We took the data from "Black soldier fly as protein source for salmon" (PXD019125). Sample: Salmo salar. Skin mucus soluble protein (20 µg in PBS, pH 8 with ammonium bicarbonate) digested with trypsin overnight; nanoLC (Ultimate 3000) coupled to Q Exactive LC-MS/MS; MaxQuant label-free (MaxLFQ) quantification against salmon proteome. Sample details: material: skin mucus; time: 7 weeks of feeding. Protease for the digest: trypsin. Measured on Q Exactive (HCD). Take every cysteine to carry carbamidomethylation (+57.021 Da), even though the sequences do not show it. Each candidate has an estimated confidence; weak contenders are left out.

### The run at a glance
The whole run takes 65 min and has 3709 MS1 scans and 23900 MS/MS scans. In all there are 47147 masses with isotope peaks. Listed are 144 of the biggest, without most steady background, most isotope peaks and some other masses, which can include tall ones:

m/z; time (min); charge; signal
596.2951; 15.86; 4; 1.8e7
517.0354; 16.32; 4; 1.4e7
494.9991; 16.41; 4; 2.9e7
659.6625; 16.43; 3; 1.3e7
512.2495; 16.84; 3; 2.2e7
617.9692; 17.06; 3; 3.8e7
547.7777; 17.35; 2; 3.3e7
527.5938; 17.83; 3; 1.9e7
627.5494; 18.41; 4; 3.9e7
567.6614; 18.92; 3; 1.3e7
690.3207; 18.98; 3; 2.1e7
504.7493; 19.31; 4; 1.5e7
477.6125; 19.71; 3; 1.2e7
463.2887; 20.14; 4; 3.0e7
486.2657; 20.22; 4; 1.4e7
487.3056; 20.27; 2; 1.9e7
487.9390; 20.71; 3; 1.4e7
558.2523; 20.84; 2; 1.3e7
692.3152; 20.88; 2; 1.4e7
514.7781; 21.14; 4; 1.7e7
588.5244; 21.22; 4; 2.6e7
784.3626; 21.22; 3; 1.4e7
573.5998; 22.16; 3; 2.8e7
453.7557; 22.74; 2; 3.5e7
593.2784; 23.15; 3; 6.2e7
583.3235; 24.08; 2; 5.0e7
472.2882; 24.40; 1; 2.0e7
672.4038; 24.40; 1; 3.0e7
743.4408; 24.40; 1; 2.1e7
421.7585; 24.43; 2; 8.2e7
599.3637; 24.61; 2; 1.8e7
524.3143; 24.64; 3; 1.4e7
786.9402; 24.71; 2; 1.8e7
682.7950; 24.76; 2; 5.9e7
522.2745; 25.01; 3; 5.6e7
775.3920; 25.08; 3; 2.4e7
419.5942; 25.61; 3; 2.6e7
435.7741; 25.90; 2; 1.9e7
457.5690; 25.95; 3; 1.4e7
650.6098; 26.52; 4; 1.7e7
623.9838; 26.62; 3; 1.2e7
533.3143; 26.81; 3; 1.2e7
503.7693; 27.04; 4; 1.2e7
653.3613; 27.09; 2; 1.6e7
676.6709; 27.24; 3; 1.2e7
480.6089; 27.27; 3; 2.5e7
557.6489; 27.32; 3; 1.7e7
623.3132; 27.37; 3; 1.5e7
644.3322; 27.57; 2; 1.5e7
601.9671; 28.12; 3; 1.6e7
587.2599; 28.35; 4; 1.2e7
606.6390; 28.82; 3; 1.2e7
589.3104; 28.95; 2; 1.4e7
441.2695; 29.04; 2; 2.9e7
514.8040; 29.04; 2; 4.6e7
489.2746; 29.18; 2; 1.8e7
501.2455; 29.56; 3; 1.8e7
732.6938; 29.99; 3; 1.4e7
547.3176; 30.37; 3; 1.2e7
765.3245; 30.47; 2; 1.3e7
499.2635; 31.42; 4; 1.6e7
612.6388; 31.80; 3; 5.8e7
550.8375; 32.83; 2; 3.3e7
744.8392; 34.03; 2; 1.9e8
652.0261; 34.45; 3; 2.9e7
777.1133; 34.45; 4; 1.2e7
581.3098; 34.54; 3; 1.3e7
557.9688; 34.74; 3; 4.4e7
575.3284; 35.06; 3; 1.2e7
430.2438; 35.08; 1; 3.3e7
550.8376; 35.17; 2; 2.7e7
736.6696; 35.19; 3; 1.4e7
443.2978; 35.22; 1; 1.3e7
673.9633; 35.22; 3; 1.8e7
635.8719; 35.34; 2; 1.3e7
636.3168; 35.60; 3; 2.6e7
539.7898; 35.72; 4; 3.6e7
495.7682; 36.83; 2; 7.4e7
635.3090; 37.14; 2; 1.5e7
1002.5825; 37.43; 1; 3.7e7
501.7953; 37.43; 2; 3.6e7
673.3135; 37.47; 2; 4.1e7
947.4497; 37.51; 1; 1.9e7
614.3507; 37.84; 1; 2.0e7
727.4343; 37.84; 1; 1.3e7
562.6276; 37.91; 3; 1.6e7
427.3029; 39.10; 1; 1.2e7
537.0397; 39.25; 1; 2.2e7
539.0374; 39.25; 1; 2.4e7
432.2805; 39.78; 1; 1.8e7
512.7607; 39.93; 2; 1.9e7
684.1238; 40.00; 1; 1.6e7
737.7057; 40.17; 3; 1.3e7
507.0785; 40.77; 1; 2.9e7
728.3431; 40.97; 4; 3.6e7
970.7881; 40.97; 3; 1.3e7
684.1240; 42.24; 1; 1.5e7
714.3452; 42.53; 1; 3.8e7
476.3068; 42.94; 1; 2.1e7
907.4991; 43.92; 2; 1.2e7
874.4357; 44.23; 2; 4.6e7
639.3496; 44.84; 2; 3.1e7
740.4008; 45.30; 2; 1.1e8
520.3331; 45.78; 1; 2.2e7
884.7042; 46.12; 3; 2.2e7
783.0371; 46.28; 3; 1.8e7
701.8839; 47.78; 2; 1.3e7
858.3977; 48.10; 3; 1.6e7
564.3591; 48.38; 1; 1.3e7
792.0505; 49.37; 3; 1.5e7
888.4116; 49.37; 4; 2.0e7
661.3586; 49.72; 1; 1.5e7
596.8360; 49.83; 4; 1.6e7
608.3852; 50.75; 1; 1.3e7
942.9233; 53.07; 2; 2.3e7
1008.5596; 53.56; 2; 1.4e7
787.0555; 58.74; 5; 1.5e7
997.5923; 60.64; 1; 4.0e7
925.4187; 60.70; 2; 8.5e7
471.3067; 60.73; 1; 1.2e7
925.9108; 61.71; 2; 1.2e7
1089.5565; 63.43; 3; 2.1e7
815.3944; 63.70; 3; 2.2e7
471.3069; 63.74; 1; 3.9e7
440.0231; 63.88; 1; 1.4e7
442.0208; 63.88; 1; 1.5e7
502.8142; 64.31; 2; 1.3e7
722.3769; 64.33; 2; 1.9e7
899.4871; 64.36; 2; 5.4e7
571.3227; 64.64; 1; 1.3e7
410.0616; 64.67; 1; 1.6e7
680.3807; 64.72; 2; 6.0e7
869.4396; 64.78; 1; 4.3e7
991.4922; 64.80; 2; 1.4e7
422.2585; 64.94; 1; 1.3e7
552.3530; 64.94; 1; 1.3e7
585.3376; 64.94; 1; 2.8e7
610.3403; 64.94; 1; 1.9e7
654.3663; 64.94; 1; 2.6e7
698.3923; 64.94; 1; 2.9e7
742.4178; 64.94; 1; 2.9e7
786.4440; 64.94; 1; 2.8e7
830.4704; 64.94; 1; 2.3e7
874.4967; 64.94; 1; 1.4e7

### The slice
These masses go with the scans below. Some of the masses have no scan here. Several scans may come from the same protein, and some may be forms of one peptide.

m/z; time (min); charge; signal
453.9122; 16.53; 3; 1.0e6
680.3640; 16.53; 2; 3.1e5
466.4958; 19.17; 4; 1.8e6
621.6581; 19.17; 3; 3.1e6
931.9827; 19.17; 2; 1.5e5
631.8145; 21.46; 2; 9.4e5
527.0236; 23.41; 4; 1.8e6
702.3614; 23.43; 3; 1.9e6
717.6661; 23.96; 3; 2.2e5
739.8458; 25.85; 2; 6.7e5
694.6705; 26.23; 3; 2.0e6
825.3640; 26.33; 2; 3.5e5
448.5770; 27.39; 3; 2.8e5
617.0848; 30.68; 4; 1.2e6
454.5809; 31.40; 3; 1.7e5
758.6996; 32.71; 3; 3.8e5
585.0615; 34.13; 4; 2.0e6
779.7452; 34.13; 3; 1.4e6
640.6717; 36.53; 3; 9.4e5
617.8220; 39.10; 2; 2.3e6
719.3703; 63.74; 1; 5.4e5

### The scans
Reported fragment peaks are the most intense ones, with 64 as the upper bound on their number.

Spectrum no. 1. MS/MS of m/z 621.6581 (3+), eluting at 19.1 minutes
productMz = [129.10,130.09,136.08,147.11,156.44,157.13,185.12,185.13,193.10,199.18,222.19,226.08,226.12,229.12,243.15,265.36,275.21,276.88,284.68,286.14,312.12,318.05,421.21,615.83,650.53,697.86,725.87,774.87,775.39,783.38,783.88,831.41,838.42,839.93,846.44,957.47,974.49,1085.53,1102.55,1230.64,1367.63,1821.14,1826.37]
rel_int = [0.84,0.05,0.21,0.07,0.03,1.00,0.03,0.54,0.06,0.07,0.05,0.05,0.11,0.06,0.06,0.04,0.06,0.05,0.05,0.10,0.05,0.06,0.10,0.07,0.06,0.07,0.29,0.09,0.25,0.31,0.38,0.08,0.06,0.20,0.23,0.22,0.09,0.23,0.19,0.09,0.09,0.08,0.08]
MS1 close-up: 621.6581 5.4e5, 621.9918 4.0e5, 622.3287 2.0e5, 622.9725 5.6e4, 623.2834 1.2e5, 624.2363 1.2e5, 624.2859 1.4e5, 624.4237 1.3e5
Possible identities:
- ALLDGYKQQAEEQNKK	0.99
From: Guanylate-binding protein 1 (LOC106582502, A0A1S3P0S8)
Assigned peaks: 129.10: y_1-H2O | 130.09: y_1-NH3 | 136.08: immonium Y | 147.11: y_1 | 157.13: a_2 | 185.13: b_2 | 229.12: internal-LD | 243.15: internal-NK | 275.21: y_2 | 286.14: internal-LDG | 615.83: y_10^2+ | 725.87: y_12^2+ | 774.87: y_13-NH3^2+ | 775.39: y_6 | 783.38: y_13^2+ | 783.88: y_13^2+ 13C | 831.41: y_14-NH3^2+ | 839.93: y_14^2+ | 846.44: y_7 | 957.47: y_8-NH3 | 974.49: y_8 | 1085.53: y_9-NH3 | 1102.55: y_9 | 1230.64: y_10

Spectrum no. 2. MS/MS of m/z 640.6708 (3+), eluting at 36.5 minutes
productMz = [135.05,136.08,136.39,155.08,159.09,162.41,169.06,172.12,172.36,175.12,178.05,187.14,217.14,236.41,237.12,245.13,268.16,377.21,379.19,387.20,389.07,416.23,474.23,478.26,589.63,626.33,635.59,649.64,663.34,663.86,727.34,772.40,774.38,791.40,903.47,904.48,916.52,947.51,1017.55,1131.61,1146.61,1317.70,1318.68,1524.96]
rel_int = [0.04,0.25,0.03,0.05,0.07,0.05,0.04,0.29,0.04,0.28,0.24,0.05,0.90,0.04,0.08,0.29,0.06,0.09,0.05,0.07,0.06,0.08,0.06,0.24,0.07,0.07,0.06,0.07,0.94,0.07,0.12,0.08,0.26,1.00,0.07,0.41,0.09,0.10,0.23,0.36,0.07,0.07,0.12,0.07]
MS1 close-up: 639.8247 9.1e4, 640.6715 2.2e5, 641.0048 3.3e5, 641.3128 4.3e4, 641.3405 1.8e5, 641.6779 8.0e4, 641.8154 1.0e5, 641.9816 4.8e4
Possible identities:
- MLETKWNLLQGQTTTR	0.99
From: Keratin, type II cytoskeletal 8 (K2C8, B5X320) (or a close relative)
Assigned peaks: 159.09: immonium W | 175.12: y_1 | 217.14: a_2 | 245.13: b_2 | 377.21: y_3 | 387.20: y_7-H2O^2+ | 416.23: internal-TKW | 478.26: y_4 | 663.34: y_6 | 772.40: b_13^2+ | 774.38: y_7-NH3 | 791.40: y_7 | 904.48: y_8 | 1017.55: y_9 | 1131.61: y_10 | 1317.70: y_11

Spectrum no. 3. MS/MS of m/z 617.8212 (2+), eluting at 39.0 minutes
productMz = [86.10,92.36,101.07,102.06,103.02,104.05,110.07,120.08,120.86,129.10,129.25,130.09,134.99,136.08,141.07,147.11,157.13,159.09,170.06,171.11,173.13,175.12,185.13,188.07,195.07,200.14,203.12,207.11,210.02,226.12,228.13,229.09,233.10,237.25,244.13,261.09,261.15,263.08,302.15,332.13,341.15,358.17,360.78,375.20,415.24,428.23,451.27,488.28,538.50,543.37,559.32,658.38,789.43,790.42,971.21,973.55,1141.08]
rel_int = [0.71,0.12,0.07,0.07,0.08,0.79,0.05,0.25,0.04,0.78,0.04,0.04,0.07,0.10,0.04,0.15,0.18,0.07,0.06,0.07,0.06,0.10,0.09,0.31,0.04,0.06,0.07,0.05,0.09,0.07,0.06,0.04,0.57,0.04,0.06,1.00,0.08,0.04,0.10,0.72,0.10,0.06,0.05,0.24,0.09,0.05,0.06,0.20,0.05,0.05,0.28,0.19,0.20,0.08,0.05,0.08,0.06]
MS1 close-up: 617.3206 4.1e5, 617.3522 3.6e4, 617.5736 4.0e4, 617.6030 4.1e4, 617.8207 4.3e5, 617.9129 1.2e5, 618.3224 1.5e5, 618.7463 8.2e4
Possible identities:
- MEALMVALNNK isolated at M+1	0.99
From: Guanylate-binding protein 1 (LOC106582502, A0A1S3P0S8)
Assigned peaks: 86.10: immonium L/I | 102.06: immonium E | 104.05: immonium M | 129.10: y_1-H2O | 130.09: y_1-NH3 | 147.11: y_1 | 157.13: internal-AL-CO | 171.11: internal-VA | 185.13: internal-AL | 200.14: internal-LN-CO | 228.13: internal-LN | 229.09: internal-NN | 233.10: a_2 | 244.13: y_2-NH3 | 261.09: b_2 | 261.15: y_2 | 302.15: internal-MVA | 332.13: b_3 | 358.17: y_3-NH3 | 375.20: y_3 | 415.24: internal-ALMV | 488.28: y_4 | 559.32: y_5 | 658.38: y_6 | 789.43: y_7 | 973.55: y_9

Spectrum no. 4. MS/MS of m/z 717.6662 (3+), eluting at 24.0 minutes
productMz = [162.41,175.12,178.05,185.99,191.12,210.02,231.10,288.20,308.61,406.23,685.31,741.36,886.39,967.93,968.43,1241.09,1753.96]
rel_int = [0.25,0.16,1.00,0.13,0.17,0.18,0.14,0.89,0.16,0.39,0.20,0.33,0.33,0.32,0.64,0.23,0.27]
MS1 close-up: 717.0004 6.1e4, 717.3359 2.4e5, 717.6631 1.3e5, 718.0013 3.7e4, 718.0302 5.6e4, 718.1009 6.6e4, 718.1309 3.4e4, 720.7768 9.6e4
Possible identities:
- SKYEEMQTSATRYGDDLR isolated at M+1	0.60
- another sequence or form	0.40
From: Keratin, type II cytoskeletal 8 (K2C8, B5X320) (or a close relative), if the peptide is right
Assigned peaks: 175.12: y_1 | 288.20: y_2 | 886.39: y_15^2+ | 967.93: y_16^2+ | 968.43: y_16^2+ 13C

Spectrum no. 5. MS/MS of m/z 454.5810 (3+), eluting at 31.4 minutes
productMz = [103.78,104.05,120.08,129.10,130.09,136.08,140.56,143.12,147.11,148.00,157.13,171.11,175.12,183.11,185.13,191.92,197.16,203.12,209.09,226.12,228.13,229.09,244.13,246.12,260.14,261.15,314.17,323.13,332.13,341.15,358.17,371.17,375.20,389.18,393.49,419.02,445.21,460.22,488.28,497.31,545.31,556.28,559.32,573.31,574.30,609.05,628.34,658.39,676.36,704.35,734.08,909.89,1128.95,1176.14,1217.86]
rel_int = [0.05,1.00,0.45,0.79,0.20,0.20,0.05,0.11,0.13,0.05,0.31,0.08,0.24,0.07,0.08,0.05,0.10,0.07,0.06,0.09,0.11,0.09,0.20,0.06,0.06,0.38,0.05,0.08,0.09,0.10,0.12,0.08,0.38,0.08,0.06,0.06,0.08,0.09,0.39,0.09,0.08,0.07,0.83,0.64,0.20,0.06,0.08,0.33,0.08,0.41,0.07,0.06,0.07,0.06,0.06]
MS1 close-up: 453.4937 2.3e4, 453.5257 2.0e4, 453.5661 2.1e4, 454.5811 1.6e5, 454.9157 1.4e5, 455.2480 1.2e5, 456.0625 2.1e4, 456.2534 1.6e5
Possible identities:
- KMEALMVALNNK	0.99
From: Guanylate-binding protein 1 (LOC106582502, A0A1S3P0S8)
Assigned peaks: 104.05: immonium M | 129.10: y_1-H2O | 130.09: y_1-NH3 | 143.12: internal-VA-CO | 147.11: y_1 | 157.13: internal-AL-CO | 171.11: internal-VA | 185.13: internal-AL | 228.13: internal-LN | 229.09: internal-NN | 244.13: y_2-NH3 | 260.14: b_2 | 261.15: y_2 | 314.17: internal-EAL | 332.13: internal-MEA | 358.17: y_3-NH3 | 371.17: b_3-H2O | 375.20: y_3 | 389.18: b_3 | 445.21: internal-MEAL | 460.22: b_4 | 488.28: y_4 | 545.31: a_5 | 556.28: b_5-NH3 | 559.32: y_5 | 573.31: b_5 | 658.39: y_6 | 704.35: b_6

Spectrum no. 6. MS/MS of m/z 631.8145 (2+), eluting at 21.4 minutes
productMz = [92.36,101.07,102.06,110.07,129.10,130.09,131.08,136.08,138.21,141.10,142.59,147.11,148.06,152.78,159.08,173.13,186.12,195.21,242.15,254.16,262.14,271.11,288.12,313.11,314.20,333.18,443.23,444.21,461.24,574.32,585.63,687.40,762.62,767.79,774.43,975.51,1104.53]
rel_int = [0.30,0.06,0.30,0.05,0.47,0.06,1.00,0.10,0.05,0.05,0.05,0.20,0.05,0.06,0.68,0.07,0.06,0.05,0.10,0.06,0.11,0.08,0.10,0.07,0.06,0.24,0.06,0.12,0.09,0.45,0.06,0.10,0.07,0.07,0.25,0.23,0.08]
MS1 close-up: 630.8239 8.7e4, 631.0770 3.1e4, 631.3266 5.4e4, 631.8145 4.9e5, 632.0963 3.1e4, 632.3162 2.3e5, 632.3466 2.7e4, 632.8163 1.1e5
Possible identities:
- SAESNSILQADK	0.99
From: Guanylate-binding protein 1 (LOC106582502, A0A1S3P0S8)
Assigned peaks: 102.06: immonium E | 129.10: y_1-H2O | 130.09: y_1-NH3 | 131.08: a_2 | 147.11: y_1 | 159.08: b_2 | 242.15: internal-LQ | 262.14: y_2 | 288.12: b_3 | 333.18: y_3 | 443.23: y_4-H2O | 444.21: y_4-NH3 | 461.24: y_4 | 574.32: y_5 | 687.40: y_6 | 774.43: y_7 | 975.51: y_9 | 1104.53: y_10

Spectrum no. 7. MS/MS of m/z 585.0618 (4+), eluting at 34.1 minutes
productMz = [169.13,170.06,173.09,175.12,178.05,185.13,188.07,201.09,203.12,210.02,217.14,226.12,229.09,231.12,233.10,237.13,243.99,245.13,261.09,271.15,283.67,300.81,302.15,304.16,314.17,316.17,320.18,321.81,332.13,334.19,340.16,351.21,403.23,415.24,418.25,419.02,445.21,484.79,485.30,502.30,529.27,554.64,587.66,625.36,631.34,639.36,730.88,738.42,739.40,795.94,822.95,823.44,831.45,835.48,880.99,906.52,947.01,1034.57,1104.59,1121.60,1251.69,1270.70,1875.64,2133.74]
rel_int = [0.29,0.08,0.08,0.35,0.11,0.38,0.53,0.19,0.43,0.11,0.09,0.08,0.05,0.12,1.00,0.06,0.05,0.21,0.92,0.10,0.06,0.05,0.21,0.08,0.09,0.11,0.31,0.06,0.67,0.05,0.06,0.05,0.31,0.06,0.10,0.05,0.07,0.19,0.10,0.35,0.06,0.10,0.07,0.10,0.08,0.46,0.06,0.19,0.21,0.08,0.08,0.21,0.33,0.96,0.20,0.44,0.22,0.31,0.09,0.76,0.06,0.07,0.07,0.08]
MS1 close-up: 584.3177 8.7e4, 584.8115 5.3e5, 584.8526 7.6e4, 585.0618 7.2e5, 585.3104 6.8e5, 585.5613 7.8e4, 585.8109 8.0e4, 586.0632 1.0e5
Possible identities:
- MEALMVALNNKSQAPVHVVER isolated at M+1	0.99
From: Guanylate-binding protein 1 (LOC106582502, A0A1S3P0S8)
Assigned peaks: 173.09: internal-EA-CO | 175.12: y_1 | 185.13: internal-AL | 201.09: internal-EA | 203.12: internal-MV-CO | 217.14: internal-LM-CO | 229.09: internal-NN | 231.12: internal-MV | 233.10: a_2 | 237.13: internal-VH | 245.13: internal-LM | 261.09: b_2 | 302.15: internal-MVA | 304.16: y_2 | 314.17: internal-EAL | 316.17: internal-ALM | 320.18: y_5^2+ | 332.13: b_3 | 334.19: internal-PVH | 403.23: y_3 | 415.24: internal-ALMV | 418.25: y_7^2+ | 445.21: b_4 | 502.30: y_4 | 554.64: y_15^3+ | 587.66: y_16^3+ | 625.36: y_11^2+ | 631.34: y_17^3+ | 639.36: y_5 | 730.88: y_13-NH3^2+ | 738.42: y_6 | 739.40: y_13^2+ | 795.94: y_14^2+ | 822.95: y_15-NH3^2+ | 831.45: y_15^2+ | 835.48: y_7 | 880.99: y_16^2+ | 906.52: y_8 | 1034.57: y_9 | 1104.59: y_10-NH3 | 1121.60: y_10

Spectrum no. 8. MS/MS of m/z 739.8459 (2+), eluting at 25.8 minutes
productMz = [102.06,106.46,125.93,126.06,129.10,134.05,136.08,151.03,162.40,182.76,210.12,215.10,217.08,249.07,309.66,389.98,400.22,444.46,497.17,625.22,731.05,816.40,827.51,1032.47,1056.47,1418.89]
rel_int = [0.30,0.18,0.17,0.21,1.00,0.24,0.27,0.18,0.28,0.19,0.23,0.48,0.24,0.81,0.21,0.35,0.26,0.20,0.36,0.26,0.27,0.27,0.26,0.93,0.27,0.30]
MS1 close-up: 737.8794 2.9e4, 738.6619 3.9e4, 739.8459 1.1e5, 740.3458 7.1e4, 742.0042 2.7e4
Possible identities:
- DGKVVSETSEVVDD	0.90
From: Keratin, type II cytoskeletal 8 (K2C8, B5X320) (or a close relative)
Assigned peaks: 102.06: immonium E | 134.05: y_1 | 249.07: y_2 | 400.22: b_4 | 816.40: b_8 | 1032.47: b_10

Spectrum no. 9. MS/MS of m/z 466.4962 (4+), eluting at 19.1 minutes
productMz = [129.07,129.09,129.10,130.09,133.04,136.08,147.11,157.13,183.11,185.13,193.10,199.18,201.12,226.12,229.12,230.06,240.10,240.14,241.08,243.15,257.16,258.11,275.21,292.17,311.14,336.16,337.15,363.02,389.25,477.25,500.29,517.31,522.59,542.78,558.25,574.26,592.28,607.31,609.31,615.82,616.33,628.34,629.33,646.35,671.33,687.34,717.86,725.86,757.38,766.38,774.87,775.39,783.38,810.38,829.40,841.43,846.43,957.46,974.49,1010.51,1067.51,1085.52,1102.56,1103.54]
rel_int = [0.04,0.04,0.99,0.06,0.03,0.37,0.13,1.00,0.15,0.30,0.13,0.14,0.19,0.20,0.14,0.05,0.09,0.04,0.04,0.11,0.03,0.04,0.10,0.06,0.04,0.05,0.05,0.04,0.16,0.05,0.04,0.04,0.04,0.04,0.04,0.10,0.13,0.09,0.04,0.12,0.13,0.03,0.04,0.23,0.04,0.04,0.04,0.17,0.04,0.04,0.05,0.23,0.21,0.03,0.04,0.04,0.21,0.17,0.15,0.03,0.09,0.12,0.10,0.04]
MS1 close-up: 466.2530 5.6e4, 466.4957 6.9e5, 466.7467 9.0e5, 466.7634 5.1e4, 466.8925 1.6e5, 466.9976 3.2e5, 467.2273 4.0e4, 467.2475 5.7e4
The same neutral mass as scan 1, at another charge and at about the same time. Recurring here: scan 1's y_2, y_6, y_7, y_8, y_9, y_10^2+, y_12^2+ and y_13^2+.
Possible identities:
- ALLDGYKQQAEEQNKK	0.99
From: Guanylate-binding protein 1 (LOC106582502, A0A1S3P0S8)
Assigned peaks: 129.10: y_1-H2O | 130.09: y_1-NH3 | 136.08: immonium Y | 147.11: y_1 | 157.13: a_2 | 185.13: b_2 | 201.12: internal-LD-CO | 229.12: internal-LD | 240.10: internal-EQ-H2O | 243.15: internal-NK | 257.16: internal-KQ | 258.11: internal-EQ | 275.21: y_2 | 292.17: internal-YK | 389.25: y_3 | 477.25: internal-GYKQ | 500.29: y_4-NH3 | 517.31: y_4 | 522.59: y_13^3+ | 607.31: y_10-NH3^2+ | 609.31: b_11^2+ | 615.82: y_10^2+ | 616.33: y_10^2+ 13C | 628.34: y_5-H2O | 629.33: y_5-NH3 | 646.35: y_5 | 725.86: y_12^2+ | 757.38: y_6-H2O | 774.87: y_13-NH3^2+ | 775.39: y_6 | 783.38: y_13^2+ | 829.40: y_7-NH3 | 846.43: y_7 | 957.46: y_8-NH3 | 974.49: y_8 | 1085.52: y_9-NH3 | 1102.56: y_9

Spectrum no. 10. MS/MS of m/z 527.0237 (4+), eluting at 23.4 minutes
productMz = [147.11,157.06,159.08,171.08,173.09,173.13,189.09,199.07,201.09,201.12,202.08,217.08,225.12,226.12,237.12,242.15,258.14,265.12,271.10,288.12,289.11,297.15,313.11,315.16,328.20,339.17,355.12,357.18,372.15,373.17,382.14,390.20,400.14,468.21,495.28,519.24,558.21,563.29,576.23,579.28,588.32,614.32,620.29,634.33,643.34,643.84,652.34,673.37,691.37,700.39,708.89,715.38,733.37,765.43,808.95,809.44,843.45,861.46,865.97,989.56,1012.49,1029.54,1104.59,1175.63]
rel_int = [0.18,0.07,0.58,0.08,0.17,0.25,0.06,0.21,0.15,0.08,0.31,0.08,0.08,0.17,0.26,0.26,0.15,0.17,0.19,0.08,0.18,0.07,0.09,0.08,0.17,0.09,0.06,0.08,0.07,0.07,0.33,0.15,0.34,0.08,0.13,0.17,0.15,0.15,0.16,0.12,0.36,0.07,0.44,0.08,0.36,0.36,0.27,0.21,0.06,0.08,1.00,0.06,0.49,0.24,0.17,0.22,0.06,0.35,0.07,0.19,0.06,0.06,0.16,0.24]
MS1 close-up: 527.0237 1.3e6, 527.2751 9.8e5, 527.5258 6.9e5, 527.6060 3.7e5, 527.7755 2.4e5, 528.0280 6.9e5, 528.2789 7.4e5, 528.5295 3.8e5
Against scan 6, the neutral mass is about 842.45 Da heavier. Recurring here: scan 6's b_2, b_3 and y_1. Moved by the same mass: that scan's y_2 to 1104.59 (y_9 here), y_3 to 1175.63 (y_10 here).
Possible identities:
- SAESNSILQADKKLTENEK	0.99
From: Guanylate-binding protein 1 (LOC106582502, A0A1S3P0S8)
Assigned peaks: 147.11: y_1 | 159.08: b_2 | 173.09: internal-AE-CO | 173.13: internal-SI-CO | 189.09: internal-ES-CO | 199.07: internal-ES-H2O | 201.09: internal-AE | 201.12: internal-SI | 202.08: internal-SN | 217.08: internal-ES | 242.15: internal-LQ | 258.14: y_2-H2O | 271.10: internal-SNS-H2O | 288.12: b_3 | 289.11: internal-SNS | 297.15: internal-NSI-H2O | 315.16: internal-NSI | 373.17: y_3-NH3 | 390.20: y_3 | 495.28: y_8^2+ | 519.24: y_4 | 558.21: b_6-H2O | 576.23: b_6 | 588.32: y_10^2+ | 620.29: y_5 | 643.34: y_11-H2O^2+ | 643.84: y_11-NH3^2+ | 652.34: y_11^2+ | 708.89: y_12^2+ | 733.37: y_6 | 765.43: y_13^2+ | 808.95: y_14^2+ | 809.44: y_14^2+ 13C | 843.45: y_7-H2O | 861.46: y_7 | 865.97: y_15^2+ | 989.56: y_8 | 1104.59: y_9 | 1175.63: y_10

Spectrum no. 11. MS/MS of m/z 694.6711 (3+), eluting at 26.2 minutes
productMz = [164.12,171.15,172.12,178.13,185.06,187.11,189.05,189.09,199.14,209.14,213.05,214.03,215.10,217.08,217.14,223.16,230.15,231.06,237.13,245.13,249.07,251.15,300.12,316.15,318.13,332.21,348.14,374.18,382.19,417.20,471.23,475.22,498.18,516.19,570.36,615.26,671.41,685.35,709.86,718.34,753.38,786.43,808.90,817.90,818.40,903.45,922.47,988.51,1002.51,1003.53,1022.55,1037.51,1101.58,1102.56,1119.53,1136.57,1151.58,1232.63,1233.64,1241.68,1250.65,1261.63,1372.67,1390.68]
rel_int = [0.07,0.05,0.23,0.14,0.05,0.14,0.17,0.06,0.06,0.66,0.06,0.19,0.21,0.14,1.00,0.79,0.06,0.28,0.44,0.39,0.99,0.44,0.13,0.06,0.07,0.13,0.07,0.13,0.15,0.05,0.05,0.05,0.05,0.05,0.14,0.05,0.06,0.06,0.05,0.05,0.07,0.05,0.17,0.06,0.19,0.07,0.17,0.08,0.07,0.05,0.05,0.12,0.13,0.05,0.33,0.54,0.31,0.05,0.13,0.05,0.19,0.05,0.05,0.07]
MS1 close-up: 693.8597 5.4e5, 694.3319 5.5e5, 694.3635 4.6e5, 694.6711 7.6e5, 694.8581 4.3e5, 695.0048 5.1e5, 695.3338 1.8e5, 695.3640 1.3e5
Possible identities:
- MIETKDGKVVSETSEVVDD isolated at M+1	0.99
From: Keratin, type II cytoskeletal 8 (K2C8, B5X320) (or a close relative)
Assigned peaks: 217.14: a_2 | 231.06: y_2-H2O | 245.13: b_2 | 249.07: y_2 | 300.12: internal-SET-H2O | 316.15: internal-VSE | 318.13: internal-SET | 348.14: y_3 | 374.18: b_3 | 417.20: internal-VSET | 475.22: b_4 | 709.86: b_13^2+ | 718.34: b_6 | 753.38: b_14^2+ | 808.90: b_15-H2O^2+ | 817.90: b_15^2+ | 903.45: b_8 | 1002.51: b_9 | 1101.58: b_10

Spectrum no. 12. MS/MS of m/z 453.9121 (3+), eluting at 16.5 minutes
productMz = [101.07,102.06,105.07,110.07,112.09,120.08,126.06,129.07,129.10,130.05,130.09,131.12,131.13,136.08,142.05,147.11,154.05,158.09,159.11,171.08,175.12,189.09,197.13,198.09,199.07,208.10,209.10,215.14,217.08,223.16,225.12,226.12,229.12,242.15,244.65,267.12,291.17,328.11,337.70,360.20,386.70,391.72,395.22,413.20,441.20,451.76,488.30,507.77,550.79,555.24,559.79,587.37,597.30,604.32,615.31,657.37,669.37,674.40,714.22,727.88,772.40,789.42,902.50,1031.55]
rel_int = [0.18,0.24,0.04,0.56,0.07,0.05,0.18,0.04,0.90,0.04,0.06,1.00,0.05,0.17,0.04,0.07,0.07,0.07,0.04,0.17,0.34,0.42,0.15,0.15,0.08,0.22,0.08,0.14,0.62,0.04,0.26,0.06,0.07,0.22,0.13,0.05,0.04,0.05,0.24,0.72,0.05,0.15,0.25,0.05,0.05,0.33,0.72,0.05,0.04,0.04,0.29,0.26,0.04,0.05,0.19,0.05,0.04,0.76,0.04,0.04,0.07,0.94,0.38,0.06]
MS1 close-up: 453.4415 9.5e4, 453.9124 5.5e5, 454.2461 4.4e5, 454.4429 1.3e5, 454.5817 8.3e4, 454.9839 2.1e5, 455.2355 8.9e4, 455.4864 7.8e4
Possible identities:
- LQSEIDSVKGQR	0.99
From: Keratin, type II cytoskeletal 8 (K2C8, B5X320) (or a close relative)
Assigned peaks: 101.07: immonium Q | 102.06: immonium E | 112.09: immonium R-NH3 | 158.09: y_1-NH3 | 175.12: y_1 | 189.09: internal-SE-CO | 199.07: internal-SE-H2O | 217.08: internal-SE | 225.12: b_2-NH3 | 229.12: internal-ID | 242.15: b_2 | 244.65: y_4^2+ | 337.70: y_6^2+ | 360.20: y_3 | 386.70: y_7-NH3^2+ | 395.22: y_7^2+ | 441.20: b_4-NH3 | 451.76: y_8^2+ | 488.30: y_4 | 550.79: y_10-H2O^2+ | 559.79: y_10^2+ | 587.37: y_5 | 615.31: y_11-NH3^2+ | 657.37: y_6-NH3 | 674.40: y_6 | 772.40: y_7-NH3 | 789.42: y_7 | 902.50: y_8 | 1031.55: y_9

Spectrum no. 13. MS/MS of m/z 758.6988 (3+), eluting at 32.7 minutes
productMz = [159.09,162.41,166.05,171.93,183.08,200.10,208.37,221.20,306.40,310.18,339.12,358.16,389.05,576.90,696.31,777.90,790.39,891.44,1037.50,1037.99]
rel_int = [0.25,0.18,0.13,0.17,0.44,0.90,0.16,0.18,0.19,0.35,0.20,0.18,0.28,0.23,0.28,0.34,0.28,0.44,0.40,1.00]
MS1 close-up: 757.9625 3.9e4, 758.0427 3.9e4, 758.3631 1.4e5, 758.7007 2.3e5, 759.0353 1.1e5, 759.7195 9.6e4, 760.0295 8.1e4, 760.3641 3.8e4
Possible identities:
- AQYEDIANKSRAEAETWYK isolated at M+1	0.60
- another sequence or form	0.40
From: Keratin, type II cytoskeletal 8 (K2C8, B5X320) (or a close relative), if the peptide is right
Assigned peaks: 159.09: immonium W | 183.08: b_2-NH3 | 200.10: b_2 | 310.18: y_2 | 358.16: internal-EDI | 891.44: y_15^2+ | 1037.50: y_17^2+

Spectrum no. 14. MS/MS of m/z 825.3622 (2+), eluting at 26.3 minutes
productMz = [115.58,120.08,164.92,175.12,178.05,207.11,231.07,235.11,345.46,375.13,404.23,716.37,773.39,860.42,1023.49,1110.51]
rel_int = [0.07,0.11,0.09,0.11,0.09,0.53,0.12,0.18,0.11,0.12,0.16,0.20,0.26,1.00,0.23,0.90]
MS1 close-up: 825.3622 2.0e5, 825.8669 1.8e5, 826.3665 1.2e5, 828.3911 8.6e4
Possible identities:
- SFSSMSYSGPSQGATR	0.99
From: Keratin, type II cytoskeletal 8 (K2C8, B5X320) (or a close relative)
Assigned peaks: 120.08: immonium F | 175.12: y_1 | 207.11: a_2 | 235.11: b_2 | 404.23: y_4 | 716.37: y_7 | 773.39: y_8 | 860.42: y_9 | 1023.49: y_10 | 1110.51: y_11

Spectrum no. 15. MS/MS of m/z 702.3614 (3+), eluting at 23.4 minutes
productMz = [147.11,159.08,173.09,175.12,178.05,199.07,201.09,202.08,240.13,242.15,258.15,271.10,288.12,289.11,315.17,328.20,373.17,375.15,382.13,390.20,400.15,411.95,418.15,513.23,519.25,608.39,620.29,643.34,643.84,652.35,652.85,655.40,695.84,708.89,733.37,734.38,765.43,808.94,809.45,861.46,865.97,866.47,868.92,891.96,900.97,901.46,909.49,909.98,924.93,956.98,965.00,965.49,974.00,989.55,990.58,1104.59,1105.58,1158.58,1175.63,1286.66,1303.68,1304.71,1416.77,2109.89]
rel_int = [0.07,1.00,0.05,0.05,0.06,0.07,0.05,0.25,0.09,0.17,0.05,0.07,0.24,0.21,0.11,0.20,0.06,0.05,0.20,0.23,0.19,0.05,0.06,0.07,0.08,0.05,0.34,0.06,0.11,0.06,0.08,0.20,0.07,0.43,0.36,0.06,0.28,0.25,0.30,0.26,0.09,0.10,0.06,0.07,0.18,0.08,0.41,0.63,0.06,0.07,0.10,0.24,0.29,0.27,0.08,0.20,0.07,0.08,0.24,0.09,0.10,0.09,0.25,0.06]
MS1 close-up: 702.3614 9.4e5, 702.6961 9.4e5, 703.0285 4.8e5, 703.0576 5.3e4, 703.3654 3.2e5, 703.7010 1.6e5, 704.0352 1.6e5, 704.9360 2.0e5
The same neutral mass as scan 10, in a different charge state and at about the same time. Recurring here: scan 10's y_8, y_9, y_10, y_11^2+, y_12^2+, y_13^2+, y_14^2+ and y_15^2+.
Possible identities:
- SAESNSILQADKKLTENEK	0.99
From: Guanylate-binding protein 1 (LOC106582502, A0A1S3P0S8)
Assigned peaks: 147.11: y_1 | 159.08: b_2 | 173.09: internal-AE-CO | 201.09: internal-AE | 202.08: internal-SN | 242.15: internal-LQ | 258.15: y_2-H2O | 271.10: internal-SNS-H2O | 288.12: b_3 | 289.11: internal-SNS | 315.17: internal-NSI | 373.17: y_3-NH3 | 375.15: b_4 | 390.20: y_3 | 418.15: internal-ESNS | 519.25: y_4 | 620.29: y_5 | 643.34: y_11-H2O^2+ | 643.84: y_11-NH3^2+ | 652.35: y_11^2+ | 652.85: y_11^2+ 13C | 708.89: y_12^2+ | 733.37: y_6 | 765.43: y_13^2+ | 808.94: y_14^2+ | 809.45: y_14^2+ 13C | 861.46: y_7 | 865.97: y_15^2+ | 866.47: y_15^2+ 13C | 900.97: y_16-NH3^2+ | 909.49: y_16^2+ | 965.00: y_17-H2O^2+ | 965.49: y_17-NH3^2+ | 974.00: y_17^2+ | 989.55: y_8 | 1104.59: y_9 | 1175.63: y_10 | 1286.66: y_11-NH3 | 1303.68: y_11 | 1416.77: y_12

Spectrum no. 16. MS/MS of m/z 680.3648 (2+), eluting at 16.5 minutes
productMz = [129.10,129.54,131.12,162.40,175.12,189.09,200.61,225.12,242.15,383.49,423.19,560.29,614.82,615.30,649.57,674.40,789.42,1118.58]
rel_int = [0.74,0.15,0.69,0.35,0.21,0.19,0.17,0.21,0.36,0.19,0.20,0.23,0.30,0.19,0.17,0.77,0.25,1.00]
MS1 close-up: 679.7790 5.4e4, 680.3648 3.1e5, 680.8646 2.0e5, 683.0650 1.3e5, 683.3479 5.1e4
The same neutral mass as scan 12, at another charge and at about the same time. Shared peaks include scan 12's b_2, y_1, y_6 and y_7.
Possible identities:
- LQSEIDSVKGQR	0.90
From: Keratin, type II cytoskeletal 8 (K2C8, B5X320) (or a close relative)
Assigned peaks: 175.12: y_1 | 225.12: b_2-NH3 | 242.15: b_2 | 614.82: y_11-H2O^2+ | 674.40: y_6 | 789.42: y_7 | 1118.58: y_10

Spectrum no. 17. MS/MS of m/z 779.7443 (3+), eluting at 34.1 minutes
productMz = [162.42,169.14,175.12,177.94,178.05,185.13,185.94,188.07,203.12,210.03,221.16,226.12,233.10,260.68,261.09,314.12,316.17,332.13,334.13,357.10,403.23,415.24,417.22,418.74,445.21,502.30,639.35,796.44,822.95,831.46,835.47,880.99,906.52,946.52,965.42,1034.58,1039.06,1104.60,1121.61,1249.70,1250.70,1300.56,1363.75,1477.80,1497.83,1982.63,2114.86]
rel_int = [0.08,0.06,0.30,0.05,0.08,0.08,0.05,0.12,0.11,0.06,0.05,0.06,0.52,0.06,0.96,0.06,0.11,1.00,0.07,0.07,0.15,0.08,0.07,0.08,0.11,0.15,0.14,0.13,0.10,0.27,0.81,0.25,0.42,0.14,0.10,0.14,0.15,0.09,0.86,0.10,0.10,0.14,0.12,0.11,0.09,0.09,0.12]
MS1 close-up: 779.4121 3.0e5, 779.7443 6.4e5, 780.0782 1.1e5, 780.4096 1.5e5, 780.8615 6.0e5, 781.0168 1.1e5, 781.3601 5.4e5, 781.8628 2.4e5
Possible identities:
- MEALMVALNNKSQAPVHVVER isolated at M+1	0.99
From: Guanylate-binding protein 1 (LOC106582502, A0A1S3P0S8)
Assigned peaks: 175.12: y_1 | 185.13: internal-AL | 233.10: a_2 | 261.09: b_2 | 314.12: b_3-H2O | 316.17: internal-ALM | 332.13: b_3 | 403.23: y_3 | 415.24: internal-ALMV | 417.22: a_4 | 445.21: b_4 | 502.30: y_4 | 639.35: y_5 | 822.95: y_15-NH3^2+ | 831.46: y_15^2+ | 835.47: y_7 | 880.99: y_16^2+ | 906.52: y_8 | 946.52: y_17^2+ | 1034.58: y_9 | 1104.60: y_10-NH3 | 1121.61: y_10 | 1249.70: y_11 | 1250.70: y_11 13C | 1363.75: y_12 | 1477.80: y_13

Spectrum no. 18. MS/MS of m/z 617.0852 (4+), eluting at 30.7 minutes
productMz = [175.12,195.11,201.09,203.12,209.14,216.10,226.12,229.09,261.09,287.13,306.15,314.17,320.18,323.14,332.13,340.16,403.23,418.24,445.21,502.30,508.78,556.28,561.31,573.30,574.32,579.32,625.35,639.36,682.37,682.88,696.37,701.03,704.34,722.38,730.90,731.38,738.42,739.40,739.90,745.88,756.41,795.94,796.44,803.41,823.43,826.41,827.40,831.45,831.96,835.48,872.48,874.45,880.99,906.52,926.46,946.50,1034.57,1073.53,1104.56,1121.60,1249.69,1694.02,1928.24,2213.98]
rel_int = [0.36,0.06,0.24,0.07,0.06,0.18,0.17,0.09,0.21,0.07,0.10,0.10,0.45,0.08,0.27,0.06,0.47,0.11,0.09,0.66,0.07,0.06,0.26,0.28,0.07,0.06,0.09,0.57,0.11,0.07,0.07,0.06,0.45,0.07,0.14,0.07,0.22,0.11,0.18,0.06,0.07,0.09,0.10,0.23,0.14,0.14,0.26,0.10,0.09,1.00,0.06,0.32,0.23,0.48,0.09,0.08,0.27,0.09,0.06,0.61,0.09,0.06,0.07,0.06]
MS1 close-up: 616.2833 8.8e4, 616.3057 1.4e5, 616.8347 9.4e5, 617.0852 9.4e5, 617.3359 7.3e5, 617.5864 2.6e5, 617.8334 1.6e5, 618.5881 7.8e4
Possible identities:
- KMEALMVALNNKSQAPVHVVER isolated at M+1	0.99
From: Guanylate-binding protein 1 (LOC106582502, A0A1S3P0S8)
Assigned peaks: 175.12: y_1 | 201.09: internal-EA | 216.10: internal-SQ | 229.09: internal-NN | 261.09: internal-ME | 287.13: y_2-NH3 | 314.17: internal-EAL | 320.18: y_5^2+ | 332.13: internal-MEA | 403.23: y_3 | 418.24: y_7^2+ | 445.21: internal-MEAL | 502.30: y_4 | 508.78: y_9-H2O^2+ | 556.28: b_5-NH3 | 561.31: y_10^2+ | 573.30: b_5 | 625.35: y_11^2+ | 639.36: y_5 | 682.37: y_12^2+ | 704.34: b_6 | 738.42: y_6 | 739.40: y_13^2+ | 739.90: y_13^2+ 13C | 795.94: y_14^2+ | 796.44: y_14^2+ 13C | 803.41: b_7 | 831.45: y_15^2+ | 835.48: y_7 | 872.48: y_16-NH3^2+ | 874.45: b_8 | 880.99: y_16^2+ | 906.52: y_8 | 946.50: y_17^2+ | 1034.57: y_9 | 1104.56: y_10-NH3 | 1121.60: y_10 | 1249.69: y_11

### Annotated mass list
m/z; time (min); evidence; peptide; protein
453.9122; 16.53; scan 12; LQSEIDSVKGQR; K2C8 (or a close relative)
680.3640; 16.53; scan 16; LQSEIDSVKGQR; K2C8 (or a close relative)
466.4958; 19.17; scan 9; ALLDGYKQQAEEQNKK; Guanylate-binding protein 1 (A0A1S3P0S8)
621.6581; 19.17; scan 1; ALLDGYKQQAEEQNKK; Guanylate-binding protein 1 (A0A1S3P0S8)
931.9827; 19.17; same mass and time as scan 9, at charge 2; ALLDGYKQQAEEQNKK; Guanylate-binding protein 1 (A0A1S3P0S8)
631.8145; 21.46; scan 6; SAESNSILQADK; Guanylate-binding protein 1 (A0A1S3P0S8)
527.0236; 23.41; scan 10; SAESNSILQADKKLTENEK; Guanylate-binding protein 1 (A0A1S3P0S8)
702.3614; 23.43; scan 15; SAESNSILQADKKLTENEK; Guanylate-binding protein 1 (A0A1S3P0S8)
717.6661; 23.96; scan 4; SKYEEMQTSATRYGDDLR isolated at M+1 (uncertain); K2C8 (or a close relative), if the peptide is right
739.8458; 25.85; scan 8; DGKVVSETSEVVDD; K2C8 (or a close relative)
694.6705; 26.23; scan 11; MIETKDGKVVSETSEVVDD isolated at M+1; K2C8 (or a close relative)
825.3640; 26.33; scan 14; SFSSMSYSGPSQGATR; K2C8 (or a close relative)
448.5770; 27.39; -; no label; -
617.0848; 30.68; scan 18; KMEALMVALNNKSQAPVHVVER isolated at M+1; Guanylate-binding protein 1 (A0A1S3P0S8)
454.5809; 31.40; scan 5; KMEALMVALNNK; Guanylate-binding protein 1 (A0A1S3P0S8)
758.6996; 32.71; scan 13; AQYEDIANKSRAEAETWYK isolated at M+1 (uncertain); K2C8 (or a close relative), if the peptide is right
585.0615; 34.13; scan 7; MEALMVALNNKSQAPVHVVER isolated at M+1; Guanylate-binding protein 1 (A0A1S3P0S8)
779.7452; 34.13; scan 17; MEALMVALNNKSQAPVHVVER isolated at M+1; Guanylate-binding protein 1 (A0A1S3P0S8)
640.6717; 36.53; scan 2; MLETKWNLLQGQTTTR; K2C8 (or a close relative)
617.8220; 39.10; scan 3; MEALMVALNNK isolated at M+1; Guanylate-binding protein 1 (A0A1S3P0S8)
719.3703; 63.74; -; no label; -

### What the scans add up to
- Scans 1, 3, 5, 6, 7, 9, 10, 15, 17 and 18: 7 peptides of Guanylate-binding protein 1 (LOC106582502, A0A1S3P0S8). These scans cover residues 461-479 and 588-624 of its 629 residues.
- Scans 2, 8, 11, 12, 14 and 16: 5 peptides of Keratin, type II cytoskeletal 8 (K2C8, B5X320). These scans cover residues 22-37, 152-167, 351-362 and 519-537 of its 537 residues. Scans 4 and 13 may belong here too.